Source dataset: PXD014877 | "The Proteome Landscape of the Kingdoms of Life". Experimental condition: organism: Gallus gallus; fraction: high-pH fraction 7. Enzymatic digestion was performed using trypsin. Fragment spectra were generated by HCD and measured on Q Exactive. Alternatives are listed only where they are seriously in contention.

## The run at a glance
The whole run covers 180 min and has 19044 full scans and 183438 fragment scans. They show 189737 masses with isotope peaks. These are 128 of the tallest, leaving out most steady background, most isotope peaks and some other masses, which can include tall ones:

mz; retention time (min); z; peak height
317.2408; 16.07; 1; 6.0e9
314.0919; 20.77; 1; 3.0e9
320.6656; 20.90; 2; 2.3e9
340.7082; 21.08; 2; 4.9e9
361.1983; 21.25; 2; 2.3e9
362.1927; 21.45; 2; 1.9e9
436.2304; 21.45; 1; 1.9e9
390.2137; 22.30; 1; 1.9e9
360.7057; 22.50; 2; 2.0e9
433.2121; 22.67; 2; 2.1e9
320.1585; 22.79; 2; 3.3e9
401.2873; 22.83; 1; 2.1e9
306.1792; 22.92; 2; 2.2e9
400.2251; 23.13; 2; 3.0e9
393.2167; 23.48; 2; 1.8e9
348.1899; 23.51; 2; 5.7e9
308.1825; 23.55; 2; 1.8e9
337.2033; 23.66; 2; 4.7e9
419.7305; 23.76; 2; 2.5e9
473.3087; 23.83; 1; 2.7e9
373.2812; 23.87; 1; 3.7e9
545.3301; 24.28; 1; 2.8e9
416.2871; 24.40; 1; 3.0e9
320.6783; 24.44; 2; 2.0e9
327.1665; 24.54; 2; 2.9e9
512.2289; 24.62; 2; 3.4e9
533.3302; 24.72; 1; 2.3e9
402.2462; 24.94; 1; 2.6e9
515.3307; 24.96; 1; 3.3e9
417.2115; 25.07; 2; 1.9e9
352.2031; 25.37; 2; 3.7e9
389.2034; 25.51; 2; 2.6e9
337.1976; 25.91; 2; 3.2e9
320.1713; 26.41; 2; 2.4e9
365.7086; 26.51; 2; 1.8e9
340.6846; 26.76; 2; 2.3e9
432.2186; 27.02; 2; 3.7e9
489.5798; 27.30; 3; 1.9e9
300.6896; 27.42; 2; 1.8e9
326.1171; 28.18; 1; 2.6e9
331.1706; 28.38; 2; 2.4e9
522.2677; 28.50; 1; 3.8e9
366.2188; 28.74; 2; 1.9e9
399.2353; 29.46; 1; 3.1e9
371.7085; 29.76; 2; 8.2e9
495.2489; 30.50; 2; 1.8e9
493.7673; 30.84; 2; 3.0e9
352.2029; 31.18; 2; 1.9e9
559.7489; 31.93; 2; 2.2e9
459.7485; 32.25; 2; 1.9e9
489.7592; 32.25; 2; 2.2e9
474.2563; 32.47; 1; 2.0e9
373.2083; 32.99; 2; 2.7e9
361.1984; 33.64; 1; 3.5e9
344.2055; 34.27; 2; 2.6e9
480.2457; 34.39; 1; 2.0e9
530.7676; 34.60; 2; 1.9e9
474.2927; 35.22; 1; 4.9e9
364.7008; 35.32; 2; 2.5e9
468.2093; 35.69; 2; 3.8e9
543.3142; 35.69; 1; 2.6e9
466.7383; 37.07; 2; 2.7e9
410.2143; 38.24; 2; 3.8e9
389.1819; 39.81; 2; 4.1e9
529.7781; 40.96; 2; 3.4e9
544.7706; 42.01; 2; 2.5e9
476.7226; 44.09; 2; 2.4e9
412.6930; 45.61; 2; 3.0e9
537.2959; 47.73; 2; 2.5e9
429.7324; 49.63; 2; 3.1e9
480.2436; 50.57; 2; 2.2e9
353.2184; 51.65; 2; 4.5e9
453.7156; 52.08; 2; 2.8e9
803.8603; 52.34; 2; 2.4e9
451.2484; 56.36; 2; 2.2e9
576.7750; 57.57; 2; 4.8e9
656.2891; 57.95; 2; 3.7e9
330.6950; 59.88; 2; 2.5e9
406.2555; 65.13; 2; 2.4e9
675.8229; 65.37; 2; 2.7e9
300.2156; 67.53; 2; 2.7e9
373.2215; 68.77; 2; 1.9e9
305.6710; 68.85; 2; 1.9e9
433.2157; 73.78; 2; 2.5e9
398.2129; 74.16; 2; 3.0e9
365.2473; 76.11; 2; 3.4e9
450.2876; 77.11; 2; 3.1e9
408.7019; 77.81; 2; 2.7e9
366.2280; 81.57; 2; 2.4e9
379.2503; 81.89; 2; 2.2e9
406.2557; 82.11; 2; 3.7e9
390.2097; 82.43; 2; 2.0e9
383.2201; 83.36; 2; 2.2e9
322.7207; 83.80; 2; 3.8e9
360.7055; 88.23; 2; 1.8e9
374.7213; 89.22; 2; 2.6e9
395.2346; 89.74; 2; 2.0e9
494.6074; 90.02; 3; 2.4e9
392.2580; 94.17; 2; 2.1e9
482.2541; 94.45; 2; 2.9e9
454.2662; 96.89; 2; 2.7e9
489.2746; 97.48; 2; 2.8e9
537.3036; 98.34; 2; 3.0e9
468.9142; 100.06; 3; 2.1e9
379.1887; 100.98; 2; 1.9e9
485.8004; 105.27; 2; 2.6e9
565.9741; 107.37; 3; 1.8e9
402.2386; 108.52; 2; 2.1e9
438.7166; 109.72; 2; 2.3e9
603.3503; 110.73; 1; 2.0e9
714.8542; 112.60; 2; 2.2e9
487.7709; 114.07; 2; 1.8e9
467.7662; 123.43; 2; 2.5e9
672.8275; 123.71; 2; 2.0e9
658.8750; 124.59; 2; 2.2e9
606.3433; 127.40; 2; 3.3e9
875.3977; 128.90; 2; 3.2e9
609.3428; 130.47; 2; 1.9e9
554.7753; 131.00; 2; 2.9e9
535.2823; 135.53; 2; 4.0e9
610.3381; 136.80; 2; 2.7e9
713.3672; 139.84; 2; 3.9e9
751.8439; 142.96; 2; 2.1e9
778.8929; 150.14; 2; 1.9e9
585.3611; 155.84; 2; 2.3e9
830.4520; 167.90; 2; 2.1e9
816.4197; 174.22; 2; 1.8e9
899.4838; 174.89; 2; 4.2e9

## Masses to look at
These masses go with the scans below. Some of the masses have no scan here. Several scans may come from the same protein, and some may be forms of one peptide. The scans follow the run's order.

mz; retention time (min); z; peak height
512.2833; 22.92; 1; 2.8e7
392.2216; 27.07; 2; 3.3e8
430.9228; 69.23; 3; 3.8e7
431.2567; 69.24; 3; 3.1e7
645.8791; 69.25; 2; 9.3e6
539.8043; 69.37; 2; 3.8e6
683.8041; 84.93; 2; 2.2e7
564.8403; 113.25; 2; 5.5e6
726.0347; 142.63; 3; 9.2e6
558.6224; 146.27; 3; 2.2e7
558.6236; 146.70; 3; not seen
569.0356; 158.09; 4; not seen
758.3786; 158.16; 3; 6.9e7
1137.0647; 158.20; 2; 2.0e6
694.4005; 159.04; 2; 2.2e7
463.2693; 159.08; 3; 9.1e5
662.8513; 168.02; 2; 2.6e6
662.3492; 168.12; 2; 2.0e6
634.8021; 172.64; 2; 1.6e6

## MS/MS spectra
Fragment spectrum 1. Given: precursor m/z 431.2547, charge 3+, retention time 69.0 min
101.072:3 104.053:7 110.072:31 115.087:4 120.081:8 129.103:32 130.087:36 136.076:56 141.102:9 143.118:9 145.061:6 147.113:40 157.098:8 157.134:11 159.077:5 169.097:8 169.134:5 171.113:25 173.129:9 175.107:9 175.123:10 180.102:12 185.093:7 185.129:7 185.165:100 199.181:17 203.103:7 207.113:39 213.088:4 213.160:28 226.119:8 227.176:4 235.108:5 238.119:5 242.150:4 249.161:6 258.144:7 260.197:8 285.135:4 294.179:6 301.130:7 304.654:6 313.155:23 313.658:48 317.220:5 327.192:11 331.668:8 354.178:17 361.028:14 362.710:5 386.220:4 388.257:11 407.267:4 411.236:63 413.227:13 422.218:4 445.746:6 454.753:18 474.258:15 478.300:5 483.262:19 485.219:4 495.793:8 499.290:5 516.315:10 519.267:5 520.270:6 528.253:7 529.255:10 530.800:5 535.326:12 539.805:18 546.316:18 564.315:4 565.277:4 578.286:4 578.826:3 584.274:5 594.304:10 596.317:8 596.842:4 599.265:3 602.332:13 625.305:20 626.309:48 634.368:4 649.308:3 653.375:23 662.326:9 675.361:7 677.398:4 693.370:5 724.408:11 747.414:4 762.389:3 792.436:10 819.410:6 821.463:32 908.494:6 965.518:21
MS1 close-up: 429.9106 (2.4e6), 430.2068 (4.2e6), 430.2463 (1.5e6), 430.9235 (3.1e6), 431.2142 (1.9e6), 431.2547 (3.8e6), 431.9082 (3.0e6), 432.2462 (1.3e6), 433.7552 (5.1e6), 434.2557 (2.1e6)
Leading candidate: VIIGSPAHQAGLK isolated at M+1 (prob. 99%)
Assigned peaks: y1 147.113, y2 260.197, y3 317.220, y4 388.257, y5 516.315, y6 653.375, y6 2+ 327.192, y7 724.408, y7 2+ 362.710, y8 821.463, y8 2+ 411.236, y9 908.494, y9 2+ 454.753, y10 965.518, y10 2+ 483.262, y11 2+ 539.805, b2 213.160, y1-H2O 129.103, y1-NH3 130.087, y5-NH3 499.290, y9-H2O 2+ 445.746, y10-H2O 2+ 474.258, y11-H2O 2+ 530.800, b12-NH3 2+ 564.315, a2 185.165, int(PA-CO) 141.102, int(IG-CO) 143.118, int(GS) 145.061, int(SP-CO) 157.098, int(PA) 169.097, int(IG) 171.113, int(SP) 185.093, int(II-CO) 199.181, int(II) 227.176, int(AGL) 242.150, int(IGS) 258.144, Imm-Q 101.072, Imm-H 110.072

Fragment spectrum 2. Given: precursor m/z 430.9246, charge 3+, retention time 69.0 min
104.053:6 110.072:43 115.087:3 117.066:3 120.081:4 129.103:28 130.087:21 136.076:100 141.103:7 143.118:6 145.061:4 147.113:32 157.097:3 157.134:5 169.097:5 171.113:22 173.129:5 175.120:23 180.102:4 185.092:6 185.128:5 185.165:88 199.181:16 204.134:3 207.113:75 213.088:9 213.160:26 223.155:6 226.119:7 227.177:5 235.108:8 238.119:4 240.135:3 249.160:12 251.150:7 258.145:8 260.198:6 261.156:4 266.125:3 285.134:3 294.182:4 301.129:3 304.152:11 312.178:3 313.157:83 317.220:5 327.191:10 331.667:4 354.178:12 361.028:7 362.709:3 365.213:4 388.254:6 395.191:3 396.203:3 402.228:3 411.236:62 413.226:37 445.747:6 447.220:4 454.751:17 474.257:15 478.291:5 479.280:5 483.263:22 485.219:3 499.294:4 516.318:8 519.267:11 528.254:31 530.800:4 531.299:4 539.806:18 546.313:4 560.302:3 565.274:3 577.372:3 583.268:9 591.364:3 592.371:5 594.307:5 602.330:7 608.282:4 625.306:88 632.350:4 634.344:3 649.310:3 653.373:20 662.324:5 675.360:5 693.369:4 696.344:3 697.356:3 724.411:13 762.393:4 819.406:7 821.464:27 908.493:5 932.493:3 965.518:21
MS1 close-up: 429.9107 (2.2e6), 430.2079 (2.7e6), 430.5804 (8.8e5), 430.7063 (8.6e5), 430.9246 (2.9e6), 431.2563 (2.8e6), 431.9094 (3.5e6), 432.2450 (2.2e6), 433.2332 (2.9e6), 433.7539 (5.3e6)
Leading candidate: VIIGSPAHQAGLK (prob. 99%)
Assigned peaks: y1 147.113, y2 260.198, y3 317.220, y4 388.254, y5 516.318, y6 653.373, y6 2+ 327.191, y7 724.411, y7 2+ 362.709, y8 821.464, y8 2+ 411.236, y9 908.493, y9 2+ 454.751, y10 965.518, y10 2+ 483.263, y11 2+ 539.806, b2 213.160, y1-H2O 129.103, y1-NH3 130.087, y5-NH3 499.294, y9-H2O 2+ 445.747, y10-H2O 2+ 474.257, y11-H2O 2+ 530.800, a2 185.165, int(IGS-H2O) 240.135, int(IGS) 258.145, Imm-H 110.072, y11-H2O 2+ M+1 531.299

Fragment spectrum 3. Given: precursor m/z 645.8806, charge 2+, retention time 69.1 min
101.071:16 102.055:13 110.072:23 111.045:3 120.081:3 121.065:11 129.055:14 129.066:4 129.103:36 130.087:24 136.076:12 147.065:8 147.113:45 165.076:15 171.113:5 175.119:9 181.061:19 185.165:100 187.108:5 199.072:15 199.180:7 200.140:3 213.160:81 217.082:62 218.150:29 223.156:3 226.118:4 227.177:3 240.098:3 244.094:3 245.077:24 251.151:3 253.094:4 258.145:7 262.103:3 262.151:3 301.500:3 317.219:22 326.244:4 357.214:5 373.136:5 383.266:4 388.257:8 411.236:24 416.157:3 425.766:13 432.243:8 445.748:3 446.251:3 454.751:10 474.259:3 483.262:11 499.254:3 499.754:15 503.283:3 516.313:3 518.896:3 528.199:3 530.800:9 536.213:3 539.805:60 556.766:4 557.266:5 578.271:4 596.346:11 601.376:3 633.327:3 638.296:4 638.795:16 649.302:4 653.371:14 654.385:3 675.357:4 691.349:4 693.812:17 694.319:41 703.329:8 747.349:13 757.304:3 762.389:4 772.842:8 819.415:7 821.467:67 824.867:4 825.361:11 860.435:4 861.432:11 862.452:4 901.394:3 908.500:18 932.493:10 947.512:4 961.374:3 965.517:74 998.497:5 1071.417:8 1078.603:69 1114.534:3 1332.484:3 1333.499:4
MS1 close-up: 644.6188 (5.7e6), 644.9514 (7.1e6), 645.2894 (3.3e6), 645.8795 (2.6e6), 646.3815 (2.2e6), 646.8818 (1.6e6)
The same neutral mass as scan 2, at another charge and at about the same time. The peaks in common include that scan's y6, y8, y8 2+, y9, y9 2+, y10, y10 2+ and y11 2+.
Leading candidate: VIIGSPAHQAGLK (prob. 99%)
Assigned peaks: y1 147.113, y3 317.219, y4 388.257, y5 516.313, y6 653.371, y8 821.467, y8 2+ 411.236, y9 908.500, y9 2+ 454.751, y10 965.517, y10 2+ 483.262, y11 1078.603, y11 2+ 539.805, y12 2+ 596.346, b2 213.160, b3 326.244, b4 383.266, y1-H2O 129.103, y1-NH3 130.087, y9-H2O 2+ 445.748, y10-H2O 947.512, y10-H2O 2+ 474.259, y11-H2O 2+ 530.800, a2 185.165, int(AG) 129.066, int(IG) 171.113, int(II-CO) 199.180, int(II) 227.177, int(IGS) 258.145, Imm-Q 101.071, Imm-H 110.072, y9-H2O 2+ M+1 446.251

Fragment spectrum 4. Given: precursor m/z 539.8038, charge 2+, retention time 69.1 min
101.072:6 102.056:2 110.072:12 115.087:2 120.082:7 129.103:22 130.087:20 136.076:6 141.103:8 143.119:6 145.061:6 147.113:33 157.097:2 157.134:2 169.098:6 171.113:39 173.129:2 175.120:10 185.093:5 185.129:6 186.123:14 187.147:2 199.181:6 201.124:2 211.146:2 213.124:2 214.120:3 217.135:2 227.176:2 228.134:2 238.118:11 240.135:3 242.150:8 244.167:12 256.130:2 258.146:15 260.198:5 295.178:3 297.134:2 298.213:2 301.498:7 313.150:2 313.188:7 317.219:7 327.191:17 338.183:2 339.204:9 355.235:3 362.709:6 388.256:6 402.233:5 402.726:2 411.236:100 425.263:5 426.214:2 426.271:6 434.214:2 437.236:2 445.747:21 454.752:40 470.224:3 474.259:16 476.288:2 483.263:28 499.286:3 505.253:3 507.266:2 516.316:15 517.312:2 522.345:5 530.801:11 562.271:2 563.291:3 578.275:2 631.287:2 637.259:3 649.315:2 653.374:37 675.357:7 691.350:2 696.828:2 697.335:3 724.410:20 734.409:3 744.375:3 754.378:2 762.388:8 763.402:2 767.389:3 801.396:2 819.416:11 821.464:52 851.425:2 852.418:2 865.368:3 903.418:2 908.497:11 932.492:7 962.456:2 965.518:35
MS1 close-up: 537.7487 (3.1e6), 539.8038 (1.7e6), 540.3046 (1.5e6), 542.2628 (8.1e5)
Compared with scan 3, the neutral mass is about 212.15 Da lighter. Shared peaks include scan 3's y5, y6, y8, y8 2+, y9, y9 2+, y10 and y10 2+. Shifted by that mass: that scan's b4 to 171.113 (b2 here).
Leading candidate: IGSPAHQAGLK (prob. 99%)
Assigned peaks: y1 147.113, y2 260.198, y3 317.219, y4 388.256, y5 516.316, y6 653.374, y6 2+ 327.191, y7 724.410, y7 2+ 362.709, y8 821.464, y8 2+ 411.236, y9 908.497, y9 2+ 454.752, y10 965.518, y10 2+ 483.263, b2 171.113, b3 258.146, b6 563.291, b7 691.350, b8 762.388, b9 819.416, b10 932.492, y1-H2O 129.103, y1-NH3 130.087, y5-NH3 499.286, y8-NH3 2+ 402.726, y9-H2O 2+ 445.747, y10-H2O 2+ 474.259, b3-H2O 240.135, b8-H2O 744.375, b9-H2O 801.396, a2 143.119, parent-H2O 2+ 530.801, int(PA-CO) 141.103, int(GS) 145.061, int(SP-CO) 157.097, int(PA) 169.098, int(SP) 185.093, int(SPA-H2O) 238.118, int(AGL) 242.150, int(SPA) 256.130, int(GSPA) 313.150, int(PAHQ) 434.214, int(PAHQA) 505.253, int(PAHQAG) 562.271, Imm-Q 101.072, Imm-H 110.072

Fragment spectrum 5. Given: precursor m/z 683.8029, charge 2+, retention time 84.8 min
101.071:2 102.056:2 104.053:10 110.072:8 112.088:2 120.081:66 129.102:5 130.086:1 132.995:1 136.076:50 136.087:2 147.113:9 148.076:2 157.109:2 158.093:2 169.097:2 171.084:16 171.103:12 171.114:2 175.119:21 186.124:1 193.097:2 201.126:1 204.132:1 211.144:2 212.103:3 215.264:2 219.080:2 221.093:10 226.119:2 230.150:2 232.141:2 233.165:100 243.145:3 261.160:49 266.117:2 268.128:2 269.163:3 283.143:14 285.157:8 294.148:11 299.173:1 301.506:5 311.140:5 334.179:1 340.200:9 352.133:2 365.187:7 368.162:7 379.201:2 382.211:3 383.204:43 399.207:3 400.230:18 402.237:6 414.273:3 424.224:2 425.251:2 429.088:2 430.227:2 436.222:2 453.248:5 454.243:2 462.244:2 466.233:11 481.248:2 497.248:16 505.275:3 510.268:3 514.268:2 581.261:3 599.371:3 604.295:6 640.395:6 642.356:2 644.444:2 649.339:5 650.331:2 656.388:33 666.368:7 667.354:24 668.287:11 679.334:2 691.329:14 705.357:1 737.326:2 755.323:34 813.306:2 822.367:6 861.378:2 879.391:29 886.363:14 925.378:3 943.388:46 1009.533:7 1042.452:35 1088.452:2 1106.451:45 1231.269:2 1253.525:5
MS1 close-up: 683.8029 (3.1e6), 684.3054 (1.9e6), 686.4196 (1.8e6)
Leading candidate: LFYGMSSDTAM(ox)K (prob. 99%)
Assigned peaks: y1 147.113, y2 294.148, y3 365.187, y4 466.233, y5 581.261, y6 668.287, y7 755.323, y8 886.363, y9 943.388, y10 1106.451, y11 1253.525, b2 261.160, b3 424.224, b4 481.248, y1-H2O 129.102, y1-NH3 130.086, y2-CH4SO 230.150, y4-CH4SO 402.237, y6-CH4SO 604.295, y7-CH4SO 691.329, y7-H2O 737.326, y8-CH4SO 822.367, y9-CH4SO 879.391, y9-H2O 925.378, y10-CH4SO 1042.452, y10-H2O 1088.452, b2-H2O 243.145, a2 233.165, a4 453.248, int(YG-CO) 193.097, int(MS) 219.080, int(YG) 221.093, int(FY-CO) 283.143, int(FY) 311.140, int(YGM) 352.133, int(FYG) 368.162, Imm-M 104.053, Imm-F 120.081, Imm-Y 136.076

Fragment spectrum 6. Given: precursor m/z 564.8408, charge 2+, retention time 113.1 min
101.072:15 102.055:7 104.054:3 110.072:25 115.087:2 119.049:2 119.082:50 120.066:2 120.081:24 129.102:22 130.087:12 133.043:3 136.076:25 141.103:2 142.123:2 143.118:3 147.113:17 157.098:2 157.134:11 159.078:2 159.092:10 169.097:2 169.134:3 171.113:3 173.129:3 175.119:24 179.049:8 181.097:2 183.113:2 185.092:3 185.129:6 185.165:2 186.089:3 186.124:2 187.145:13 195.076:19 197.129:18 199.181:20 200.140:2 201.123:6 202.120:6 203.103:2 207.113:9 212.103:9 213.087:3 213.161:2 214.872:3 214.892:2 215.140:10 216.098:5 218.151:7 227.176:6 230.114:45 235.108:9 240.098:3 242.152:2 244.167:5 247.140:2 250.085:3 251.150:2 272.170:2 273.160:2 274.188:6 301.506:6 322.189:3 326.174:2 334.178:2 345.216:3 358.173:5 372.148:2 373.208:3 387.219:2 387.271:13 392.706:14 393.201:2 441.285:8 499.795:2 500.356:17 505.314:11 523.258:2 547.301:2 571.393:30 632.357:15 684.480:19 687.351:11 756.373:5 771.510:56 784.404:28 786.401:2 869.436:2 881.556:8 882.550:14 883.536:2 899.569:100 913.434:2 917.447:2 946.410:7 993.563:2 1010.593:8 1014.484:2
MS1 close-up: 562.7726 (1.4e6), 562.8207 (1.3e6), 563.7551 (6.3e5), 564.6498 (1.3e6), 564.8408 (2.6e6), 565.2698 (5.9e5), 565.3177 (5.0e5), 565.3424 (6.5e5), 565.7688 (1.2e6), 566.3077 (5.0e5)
Leading candidate: TQQSLALLVR (prob. 99%)
Assigned peaks: y1 175.119, y2 274.188, y3 387.271, y4 500.356, y5 571.393, y6 684.480, y7 771.510, y8 899.569, b2 230.114, b3 358.173, y8-H2O 881.556, y8-NH3 882.550, y8-H2O 2+ 441.285, y9-NH3 1010.593, y9-H2O 2+ 505.314, b2-H2O 212.103, b2-NH3 213.087, a2 202.120, int(LA-CO) 157.134, int(SL-CO) 173.129, int(SL-H2O) 183.113, int(LA) 185.129, int(LV-CO) 185.165, int(LL-CO) 199.181, int(SL) 201.123, int(LV) 213.161, int(QS) 216.098, int(LL) 227.176, Imm-Q 101.072

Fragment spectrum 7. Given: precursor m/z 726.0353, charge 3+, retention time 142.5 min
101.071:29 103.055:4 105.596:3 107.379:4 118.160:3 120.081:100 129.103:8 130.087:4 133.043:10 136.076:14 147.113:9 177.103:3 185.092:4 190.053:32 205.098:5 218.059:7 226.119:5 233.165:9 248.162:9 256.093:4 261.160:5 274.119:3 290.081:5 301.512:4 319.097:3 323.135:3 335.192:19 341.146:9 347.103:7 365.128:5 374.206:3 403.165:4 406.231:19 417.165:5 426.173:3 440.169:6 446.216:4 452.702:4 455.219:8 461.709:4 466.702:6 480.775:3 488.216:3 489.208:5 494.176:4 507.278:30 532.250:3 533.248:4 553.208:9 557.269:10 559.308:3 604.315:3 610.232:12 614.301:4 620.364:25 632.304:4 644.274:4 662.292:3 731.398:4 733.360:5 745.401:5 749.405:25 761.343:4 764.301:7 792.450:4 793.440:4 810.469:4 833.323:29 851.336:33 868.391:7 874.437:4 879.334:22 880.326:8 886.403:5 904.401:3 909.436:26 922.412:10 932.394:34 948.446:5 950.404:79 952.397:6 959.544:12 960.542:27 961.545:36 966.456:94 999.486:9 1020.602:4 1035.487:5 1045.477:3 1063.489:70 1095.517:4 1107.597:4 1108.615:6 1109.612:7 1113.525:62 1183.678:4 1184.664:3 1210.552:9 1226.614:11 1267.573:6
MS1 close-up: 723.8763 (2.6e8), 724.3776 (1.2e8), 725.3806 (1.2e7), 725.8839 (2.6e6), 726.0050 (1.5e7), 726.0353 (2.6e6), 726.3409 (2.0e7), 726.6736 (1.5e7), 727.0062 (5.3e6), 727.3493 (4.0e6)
Leading candidate: no confident match

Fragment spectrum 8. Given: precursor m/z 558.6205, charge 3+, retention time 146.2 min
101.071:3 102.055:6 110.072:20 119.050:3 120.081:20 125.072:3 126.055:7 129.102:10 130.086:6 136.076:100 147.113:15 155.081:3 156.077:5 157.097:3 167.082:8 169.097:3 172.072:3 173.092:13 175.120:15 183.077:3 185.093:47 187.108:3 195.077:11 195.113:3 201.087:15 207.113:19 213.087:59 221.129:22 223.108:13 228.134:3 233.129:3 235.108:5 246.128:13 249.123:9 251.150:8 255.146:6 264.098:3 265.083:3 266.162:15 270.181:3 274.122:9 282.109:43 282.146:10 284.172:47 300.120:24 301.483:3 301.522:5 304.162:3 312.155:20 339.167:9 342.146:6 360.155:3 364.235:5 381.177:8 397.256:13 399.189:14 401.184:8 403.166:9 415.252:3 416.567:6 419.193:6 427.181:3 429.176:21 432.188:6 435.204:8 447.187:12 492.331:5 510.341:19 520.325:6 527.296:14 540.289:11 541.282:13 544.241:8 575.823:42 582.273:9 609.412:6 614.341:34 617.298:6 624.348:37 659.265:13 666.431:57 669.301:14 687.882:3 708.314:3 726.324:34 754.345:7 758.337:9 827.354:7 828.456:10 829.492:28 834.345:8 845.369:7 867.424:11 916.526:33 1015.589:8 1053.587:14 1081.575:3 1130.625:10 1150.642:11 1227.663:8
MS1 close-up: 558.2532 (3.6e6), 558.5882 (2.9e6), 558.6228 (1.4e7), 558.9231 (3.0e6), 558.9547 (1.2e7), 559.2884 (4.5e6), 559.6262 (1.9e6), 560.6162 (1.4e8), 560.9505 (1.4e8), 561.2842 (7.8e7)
Leading candidate: DPSFPDVSYGVLIHK (prob. 95%)
Assigned peaks: y1 147.113, y2 284.172, y3 397.256, y4 510.341, y5 609.412, y6 666.431, y7 829.492, y7 2+ 415.252, y8 916.526, y9 1015.589, y10 1130.625, y11 1227.663, y11 2+ 614.341, y12 2+ 687.882, b2 213.087, b3 300.120, b4 447.187, b5 544.241, b6 659.265, b7 758.337, b8 845.369, y1-H2O 129.102, y1-NH3 130.086, y2-H2O 266.162, y4-H2O 492.331, b2-H2O 195.077, b3-H2O 282.109, b4-H2O 429.176, b8-H2O 827.354, a2 185.093, a4 419.193, int(GV) 157.097, int(VS-H2O) 169.097, int(VS) 187.108, int(SF-CO) 207.113, int(SF) 235.108, int(IH) 251.150, int(GVL) 270.181, int(PDV) 312.155, int(FPD) 360.155, int(LIH) 364.235, int(PDVS) 399.189, Imm-H 110.072, Imm-F 120.081, Imm-Y 136.076
Apparently also in the isolation window: C(cam)LEPYGNLGSFMER/3 at m/z 558.25, with y1 175.120, b2 274.122, y2 304.162, b3 403.166, y3 435.204, y4 582.273, y5 669.301, y6 726.324, b7 834.345

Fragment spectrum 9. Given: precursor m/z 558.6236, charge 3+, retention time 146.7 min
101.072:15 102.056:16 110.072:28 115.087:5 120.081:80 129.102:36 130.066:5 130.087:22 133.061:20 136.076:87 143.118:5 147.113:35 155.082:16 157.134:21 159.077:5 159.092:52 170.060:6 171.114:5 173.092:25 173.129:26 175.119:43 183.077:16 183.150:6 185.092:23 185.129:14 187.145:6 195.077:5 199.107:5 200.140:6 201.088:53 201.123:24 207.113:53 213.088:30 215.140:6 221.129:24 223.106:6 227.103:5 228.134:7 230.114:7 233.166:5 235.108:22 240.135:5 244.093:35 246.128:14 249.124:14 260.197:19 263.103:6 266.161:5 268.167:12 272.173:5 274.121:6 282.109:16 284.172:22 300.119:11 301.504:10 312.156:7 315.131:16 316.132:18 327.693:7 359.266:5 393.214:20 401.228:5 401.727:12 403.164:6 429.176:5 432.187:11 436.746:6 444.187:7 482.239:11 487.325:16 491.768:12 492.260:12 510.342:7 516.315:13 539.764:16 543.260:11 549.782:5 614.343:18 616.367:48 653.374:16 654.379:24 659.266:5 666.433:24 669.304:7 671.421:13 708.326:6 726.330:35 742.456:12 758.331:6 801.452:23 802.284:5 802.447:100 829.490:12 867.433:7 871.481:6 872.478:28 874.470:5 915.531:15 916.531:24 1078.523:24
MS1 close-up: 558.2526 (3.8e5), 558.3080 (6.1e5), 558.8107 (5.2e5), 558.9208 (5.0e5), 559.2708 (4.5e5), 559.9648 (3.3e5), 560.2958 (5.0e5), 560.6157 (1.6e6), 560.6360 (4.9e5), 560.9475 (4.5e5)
The same precursor as scan 8. The peaks in common include that scan's b7, y1, y2, y4, y6, y7, y8 and y11 2+.
Leading candidate: DPSFPDVSYGVLIHK (prob. 99%)
Assigned peaks: y1 147.113, y2 284.172, y4 510.342, y6 666.433, y7 829.490, y8 916.531, y11 2+ 614.343, b2 213.088, b3 300.119, b6 659.266, b7 758.331, y1-H2O 129.102, y1-NH3 130.087, y2-H2O 266.161, b2-H2O 195.077, b3-H2O 282.109, b4-H2O 429.176, a2 185.092, int(PDV) 312.156, Imm-H 110.072, Imm-F 120.081, Imm-Y 136.076

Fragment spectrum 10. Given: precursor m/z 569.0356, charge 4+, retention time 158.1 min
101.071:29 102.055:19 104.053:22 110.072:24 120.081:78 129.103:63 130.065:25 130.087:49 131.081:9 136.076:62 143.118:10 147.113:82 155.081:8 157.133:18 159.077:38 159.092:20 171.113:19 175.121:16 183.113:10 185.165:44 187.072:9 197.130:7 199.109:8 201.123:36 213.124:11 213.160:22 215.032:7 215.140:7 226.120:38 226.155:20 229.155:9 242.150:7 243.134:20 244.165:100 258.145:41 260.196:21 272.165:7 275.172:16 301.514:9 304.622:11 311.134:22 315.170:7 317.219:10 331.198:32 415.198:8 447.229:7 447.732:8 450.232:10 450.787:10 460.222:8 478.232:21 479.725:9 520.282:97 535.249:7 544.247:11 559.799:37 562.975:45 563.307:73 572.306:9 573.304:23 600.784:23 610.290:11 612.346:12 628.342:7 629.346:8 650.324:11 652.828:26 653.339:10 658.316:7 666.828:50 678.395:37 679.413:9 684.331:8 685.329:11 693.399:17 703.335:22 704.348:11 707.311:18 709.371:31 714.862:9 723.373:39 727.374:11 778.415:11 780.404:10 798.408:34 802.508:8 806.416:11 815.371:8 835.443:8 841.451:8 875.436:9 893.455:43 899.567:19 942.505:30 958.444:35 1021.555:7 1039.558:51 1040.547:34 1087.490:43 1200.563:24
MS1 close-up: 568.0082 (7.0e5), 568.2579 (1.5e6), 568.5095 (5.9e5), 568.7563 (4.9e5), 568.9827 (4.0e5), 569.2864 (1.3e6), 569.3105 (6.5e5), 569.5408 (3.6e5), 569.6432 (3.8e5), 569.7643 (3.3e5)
Leading candidate: TGVGYPQLSAVIEC(cam)ADSAHGLK (prob. 99%)
Assigned peaks: y1 147.113, y2 260.196, y3 317.219, y6 612.346, y7 727.374, y8 798.408, y9 958.444, y9 2+ 479.725, y10 1087.490, y10 2+ 544.247, y11 1200.563, y11 2+ 600.784, y12 2+ 650.324, b2 159.077, b3 258.145, b4 315.170, b5 478.232, b7 703.335, y1-H2O 129.103, y1-NH3 130.087, y7-H2O 709.371, y8-H2O 780.404, y10-H2O 2+ 535.249, b5-H2O 460.222, b7-H2O 685.329, a2 131.081, a5 450.232, Imm-Q 101.071, Imm-E 102.055, Imm-H 110.072, Imm-Y 136.076

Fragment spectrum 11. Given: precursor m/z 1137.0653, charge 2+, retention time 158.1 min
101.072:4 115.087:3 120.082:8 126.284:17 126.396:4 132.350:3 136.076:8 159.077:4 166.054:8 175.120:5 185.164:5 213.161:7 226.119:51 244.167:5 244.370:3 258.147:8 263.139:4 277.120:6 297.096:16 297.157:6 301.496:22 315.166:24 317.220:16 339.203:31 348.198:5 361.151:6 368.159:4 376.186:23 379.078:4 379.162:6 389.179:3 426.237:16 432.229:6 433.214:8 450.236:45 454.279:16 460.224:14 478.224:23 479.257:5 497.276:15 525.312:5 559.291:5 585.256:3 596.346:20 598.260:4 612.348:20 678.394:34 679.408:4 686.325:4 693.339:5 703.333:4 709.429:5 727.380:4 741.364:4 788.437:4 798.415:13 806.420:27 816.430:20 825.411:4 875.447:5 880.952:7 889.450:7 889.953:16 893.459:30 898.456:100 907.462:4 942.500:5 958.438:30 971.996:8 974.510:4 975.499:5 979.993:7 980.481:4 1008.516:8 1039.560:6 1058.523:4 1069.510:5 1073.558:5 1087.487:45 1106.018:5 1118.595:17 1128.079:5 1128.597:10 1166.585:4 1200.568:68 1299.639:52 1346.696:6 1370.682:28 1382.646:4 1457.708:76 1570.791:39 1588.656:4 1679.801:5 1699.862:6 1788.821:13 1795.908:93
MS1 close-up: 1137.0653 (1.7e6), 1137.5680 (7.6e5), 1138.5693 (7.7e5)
The same neutral mass as scan 10, at another charge and at about the same time. The peaks in common include that scan's b7, y3, y6, y7, y8, y9, y10 and y11.
Leading candidate: TGVGYPQLSAVIEC(cam)ADSAHGLK (prob. 99%)
Assigned peaks: y3 317.220, y4 454.279, y5 525.312, y6 612.348, y7 727.380, y8 798.415, y9 958.438, y10 1087.487, y11 1200.568, y12 1299.639, y13 1370.682, y14 1457.708, y15 1570.791, y17 1795.908, y17 2+ 898.456, y18 2+ 979.993, b2 159.077, b3 258.147, b4 315.166, b5 478.224, b7 703.333, b8 816.430, b10 974.510, b11 1073.558, y17-H2O 2+ 889.450, y17-NH3 2+ 889.953, b4-H2O 297.157, b5-H2O 460.224, b7-NH3 686.325, a5 450.236, a8 788.437, parent-H2O 2+ 1128.079, int(VI-CO) 185.164, int(VI) 213.161, int(PQ) 226.119, int(PQL) 339.203, int(PQLS) 426.237, int(PQLSA) 497.276, int(PQLSAV) 596.346, Imm-Q 101.072, Imm-Y 136.076

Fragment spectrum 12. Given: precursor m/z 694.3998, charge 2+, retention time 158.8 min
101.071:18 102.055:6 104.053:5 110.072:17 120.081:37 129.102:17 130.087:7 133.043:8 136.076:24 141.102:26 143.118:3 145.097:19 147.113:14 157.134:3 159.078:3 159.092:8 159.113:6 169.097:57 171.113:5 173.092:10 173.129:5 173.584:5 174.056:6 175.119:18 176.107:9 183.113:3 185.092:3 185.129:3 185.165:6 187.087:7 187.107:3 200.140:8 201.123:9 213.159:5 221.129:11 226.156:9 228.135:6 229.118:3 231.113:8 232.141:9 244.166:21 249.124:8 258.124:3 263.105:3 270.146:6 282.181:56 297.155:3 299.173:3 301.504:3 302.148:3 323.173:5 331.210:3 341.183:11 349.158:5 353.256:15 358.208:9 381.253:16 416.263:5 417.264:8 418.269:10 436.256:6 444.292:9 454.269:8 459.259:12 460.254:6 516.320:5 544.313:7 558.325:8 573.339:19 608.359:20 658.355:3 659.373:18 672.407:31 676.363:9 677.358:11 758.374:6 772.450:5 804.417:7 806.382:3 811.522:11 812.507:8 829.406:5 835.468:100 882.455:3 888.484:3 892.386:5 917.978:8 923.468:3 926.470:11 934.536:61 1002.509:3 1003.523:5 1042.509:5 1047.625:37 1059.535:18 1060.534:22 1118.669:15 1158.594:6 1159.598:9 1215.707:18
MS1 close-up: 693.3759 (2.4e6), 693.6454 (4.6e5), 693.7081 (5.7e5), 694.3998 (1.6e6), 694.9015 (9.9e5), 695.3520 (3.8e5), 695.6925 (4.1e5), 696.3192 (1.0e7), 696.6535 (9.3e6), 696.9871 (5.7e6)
Leading candidate: TAPALVYVEIVGR (prob. 99%)
Assigned peaks: y1 175.119, y2 232.141, y3 331.210, y4 444.292, y5 573.339, y6 672.407, y7 835.468, y8 934.536, y9 1047.625, y10 1118.669, y11 1215.707, y11 2+ 608.359, b2 173.092, b3 270.146, b4 341.183, b5 454.269, y8-NH3 2+ 459.259, b4-H2O 323.173, b5-H2O 436.256, a2 145.097, int(PAL) 282.181, int(PALV) 381.253, int(PALVY) 544.313, Imm-E 102.055, Imm-Y 136.076

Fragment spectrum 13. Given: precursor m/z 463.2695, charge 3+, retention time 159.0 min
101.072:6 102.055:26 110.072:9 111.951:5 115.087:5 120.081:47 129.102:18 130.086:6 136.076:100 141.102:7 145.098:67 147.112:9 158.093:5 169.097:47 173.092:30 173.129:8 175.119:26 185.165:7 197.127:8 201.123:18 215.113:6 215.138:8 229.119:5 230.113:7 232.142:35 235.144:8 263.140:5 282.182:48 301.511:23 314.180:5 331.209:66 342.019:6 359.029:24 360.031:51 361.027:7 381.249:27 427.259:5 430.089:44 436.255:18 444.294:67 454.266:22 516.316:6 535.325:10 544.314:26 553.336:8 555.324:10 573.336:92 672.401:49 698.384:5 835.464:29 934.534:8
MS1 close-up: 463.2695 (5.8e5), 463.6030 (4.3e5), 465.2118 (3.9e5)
Same neutral mass as scan 12, in a different charge state and at about the same time. Shared peaks include scan 12's y1, y2, y3, y4, y5, y6, y7 and y8.
Leading candidate: TAPALVYVEIVGR (prob. 99%)
Assigned peaks: y1 175.119, y2 232.142, y3 331.209, y4 444.294, y5 573.336, y6 672.401, y7 835.464, y8 934.534, b2 173.092, b5 454.266, b6 553.336, y1-NH3 158.093, y2-NH3 215.113, y3-NH3 314.180, y5-H2O 555.324, b5-H2O 436.255, b6-H2O 535.325, b7-H2O 698.384, a2 145.098, int(AP-CO) 141.102, int(AP) 169.097, int(VE-CO) 201.123, int(VE) 229.119, int(VY-CO) 235.144, int(VY) 263.140, int(PAL) 282.182, int(PALV) 381.249, int(PALVY) 544.314, Imm-E 102.055, Imm-Y 136.076

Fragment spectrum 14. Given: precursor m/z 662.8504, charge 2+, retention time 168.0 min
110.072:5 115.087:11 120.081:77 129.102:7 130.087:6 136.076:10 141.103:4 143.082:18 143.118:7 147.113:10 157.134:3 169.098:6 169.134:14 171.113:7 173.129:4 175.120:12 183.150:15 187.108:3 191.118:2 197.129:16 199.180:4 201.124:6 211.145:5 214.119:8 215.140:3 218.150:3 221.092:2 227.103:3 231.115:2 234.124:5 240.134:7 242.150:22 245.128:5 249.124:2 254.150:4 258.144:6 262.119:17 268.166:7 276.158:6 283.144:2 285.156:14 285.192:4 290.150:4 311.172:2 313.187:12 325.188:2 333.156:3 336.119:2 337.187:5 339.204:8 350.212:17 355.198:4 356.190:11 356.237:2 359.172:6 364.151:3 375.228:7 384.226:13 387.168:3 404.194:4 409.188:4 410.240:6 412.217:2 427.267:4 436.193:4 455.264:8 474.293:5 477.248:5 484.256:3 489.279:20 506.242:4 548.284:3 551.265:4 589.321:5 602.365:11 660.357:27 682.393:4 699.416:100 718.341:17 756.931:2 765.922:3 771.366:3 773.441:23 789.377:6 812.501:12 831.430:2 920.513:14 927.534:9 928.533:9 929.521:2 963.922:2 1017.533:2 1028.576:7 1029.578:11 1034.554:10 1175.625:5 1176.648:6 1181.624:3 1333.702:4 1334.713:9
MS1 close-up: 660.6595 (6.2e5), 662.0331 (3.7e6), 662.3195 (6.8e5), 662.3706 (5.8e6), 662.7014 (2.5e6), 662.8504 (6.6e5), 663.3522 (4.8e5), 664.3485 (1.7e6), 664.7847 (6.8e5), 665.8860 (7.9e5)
Leading candidate: AAFNFIADVVEK isolated at M+1 (prob. 99%)
Assigned peaks: y1 147.113, y2 276.158, y3 375.228, y4 474.293, y5 589.321, y6 660.357, y7 773.441, y8 920.513, y9 1034.554, y10 1181.624, b2 143.082, b3 290.150, b4 404.194, b5 551.265, y1-H2O 129.102, y1-NH3 130.087, y2-H2O 258.144, y9-NH3 1017.533, b4-NH3 387.168, a2 115.087, int(AFN) 333.156, int(FNF) 409.188, Imm-F 120.081

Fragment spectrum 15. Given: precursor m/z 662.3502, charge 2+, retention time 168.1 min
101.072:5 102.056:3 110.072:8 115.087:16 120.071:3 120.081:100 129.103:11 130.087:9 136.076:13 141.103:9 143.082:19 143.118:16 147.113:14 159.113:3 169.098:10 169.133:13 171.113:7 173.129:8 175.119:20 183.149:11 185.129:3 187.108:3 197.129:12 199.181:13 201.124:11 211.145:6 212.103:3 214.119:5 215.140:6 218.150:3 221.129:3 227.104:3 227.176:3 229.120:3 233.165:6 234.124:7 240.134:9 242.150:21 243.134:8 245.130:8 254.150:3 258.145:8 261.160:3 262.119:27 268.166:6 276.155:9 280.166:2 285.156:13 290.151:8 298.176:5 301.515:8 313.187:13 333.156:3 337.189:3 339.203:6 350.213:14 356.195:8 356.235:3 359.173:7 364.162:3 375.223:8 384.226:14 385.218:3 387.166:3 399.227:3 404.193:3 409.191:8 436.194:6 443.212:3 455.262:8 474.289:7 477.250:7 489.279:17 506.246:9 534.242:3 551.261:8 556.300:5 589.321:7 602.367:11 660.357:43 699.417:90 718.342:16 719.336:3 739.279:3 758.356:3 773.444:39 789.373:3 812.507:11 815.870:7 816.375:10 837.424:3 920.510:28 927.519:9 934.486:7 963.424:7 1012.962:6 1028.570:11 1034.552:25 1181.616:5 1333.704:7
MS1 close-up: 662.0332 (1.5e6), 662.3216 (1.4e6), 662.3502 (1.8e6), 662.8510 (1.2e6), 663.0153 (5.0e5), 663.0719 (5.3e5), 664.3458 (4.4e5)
Leading candidate: AAFNFIADVVEK (prob. 99%)
Assigned peaks: y1 147.113, y2 276.155, y3 375.223, y4 474.289, y5 589.321, y6 660.357, y7 773.444, y8 920.510, y9 1034.552, y10 1181.616, b2 143.082, b3 290.151, b4 404.193, b5 551.261, y1-H2O 129.103, y1-NH3 130.087, y2-H2O 258.145, b4-NH3 387.166, b5-NH3 534.242, a2 115.087, int(AFN) 333.156, int(IADV) 399.227, int(FNF) 409.191, int(DVVE) 443.212, Imm-E 102.056, Imm-F 120.081

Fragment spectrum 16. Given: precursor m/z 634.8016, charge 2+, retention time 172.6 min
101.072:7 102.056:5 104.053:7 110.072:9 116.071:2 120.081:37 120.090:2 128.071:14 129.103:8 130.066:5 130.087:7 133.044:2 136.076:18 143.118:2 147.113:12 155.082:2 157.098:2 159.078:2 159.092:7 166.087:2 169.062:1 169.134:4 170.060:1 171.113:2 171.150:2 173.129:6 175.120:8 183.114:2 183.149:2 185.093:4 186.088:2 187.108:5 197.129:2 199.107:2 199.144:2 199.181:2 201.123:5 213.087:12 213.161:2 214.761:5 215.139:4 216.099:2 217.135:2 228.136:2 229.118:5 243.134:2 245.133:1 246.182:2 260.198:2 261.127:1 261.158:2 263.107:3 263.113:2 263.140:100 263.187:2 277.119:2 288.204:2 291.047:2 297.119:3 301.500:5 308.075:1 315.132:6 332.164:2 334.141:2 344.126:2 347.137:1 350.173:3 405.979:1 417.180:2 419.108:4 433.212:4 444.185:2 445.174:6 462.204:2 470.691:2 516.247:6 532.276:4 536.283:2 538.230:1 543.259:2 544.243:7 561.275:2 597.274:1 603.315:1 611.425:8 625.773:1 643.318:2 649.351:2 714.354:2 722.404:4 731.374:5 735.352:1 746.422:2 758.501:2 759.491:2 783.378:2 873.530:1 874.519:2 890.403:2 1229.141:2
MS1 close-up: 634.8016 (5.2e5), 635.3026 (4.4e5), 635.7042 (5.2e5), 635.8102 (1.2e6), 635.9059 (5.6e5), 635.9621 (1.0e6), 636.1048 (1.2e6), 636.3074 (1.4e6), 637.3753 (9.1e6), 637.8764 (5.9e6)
Leading candidate: QGEFVVAMGSPF (prob. 99%)
Assigned peaks: y1 166.087, y2 263.140, y3 350.173, y5 538.230, b2 186.088, b3 315.132, b4 462.204, b5 561.275, b7 731.374, y3-H2O 332.164, b2-NH3 169.062, b3-H2O 297.119, b4-H2O 444.185, b4-NH3 445.174, b5-H2O 543.259, b5-NH3 544.243, b6-NH3 643.318, b7-NH3 714.354, a1 101.072, int(VA-CO) 143.118, int(SP-CO) 157.098, int(VA) 171.113, int(VV-CO) 171.150, int(SP) 185.093, int(VV) 199.144, int(EF) 277.119, int(GEF) 334.141, int(AMGS) 347.137, int(GEFV) 433.212, Imm-E 102.056, Imm-M 104.053, Imm-F 120.081

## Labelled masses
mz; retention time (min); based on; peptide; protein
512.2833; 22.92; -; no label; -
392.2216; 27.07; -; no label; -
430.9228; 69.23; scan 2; VIIGSPAHQAGLK; HTRA2
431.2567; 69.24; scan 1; VIIGSPAHQAGLK isolated at M+1; HTRA2
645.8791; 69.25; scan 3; VIIGSPAHQAGLK; HTRA2
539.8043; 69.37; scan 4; IGSPAHQAGLK; HTRA2
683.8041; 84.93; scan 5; LFYGMSSDTAM(ox)K; Gmpr (or a close relative)
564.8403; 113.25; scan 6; TQQSLALLVR; HTRA2
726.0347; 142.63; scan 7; no label; -
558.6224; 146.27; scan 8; DPSFPDVSYGVLIHK; HTRA2
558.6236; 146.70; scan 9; DPSFPDVSYGVLIHK; HTRA2
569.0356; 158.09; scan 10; TGVGYPQLSAVIEC(cam)ADSAHGLK; Gmpr
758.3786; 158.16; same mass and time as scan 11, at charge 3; TGVGYPQLSAVIEC(cam)ADSAHGLK; Gmpr
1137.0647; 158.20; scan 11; TGVGYPQLSAVIEC(cam)ADSAHGLK; Gmpr
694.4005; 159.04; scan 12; TAPALVYVEIVGR; HTRA2
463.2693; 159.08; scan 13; TAPALVYVEIVGR; HTRA2
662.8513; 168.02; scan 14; AAFNFIADVVEK isolated at M+1; HTRA2
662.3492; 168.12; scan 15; AAFNFIADVVEK; HTRA2
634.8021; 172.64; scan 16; QGEFVVAMGSPF; HTRA2

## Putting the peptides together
- Scans 1, 2, 3, 4, 6, 8, 9, 12, 13, 14, 15 and 16: 7 peptides of Serine protease HTRA2, mitochondrial (HTRA2, A0A8V0XKW4). These scans cover residues 90-114, 198-209, 327-354 and 379-388 of its 404 residues.
- Scans 5, 10 and 11: 2 peptides of GMP reductase 1 (Gmpr, Q9DCZ1, Mus musculus). These scans cover residues 192-213 and 265-276 of its 345 residues. 1 of the peptides could also come from a close relative.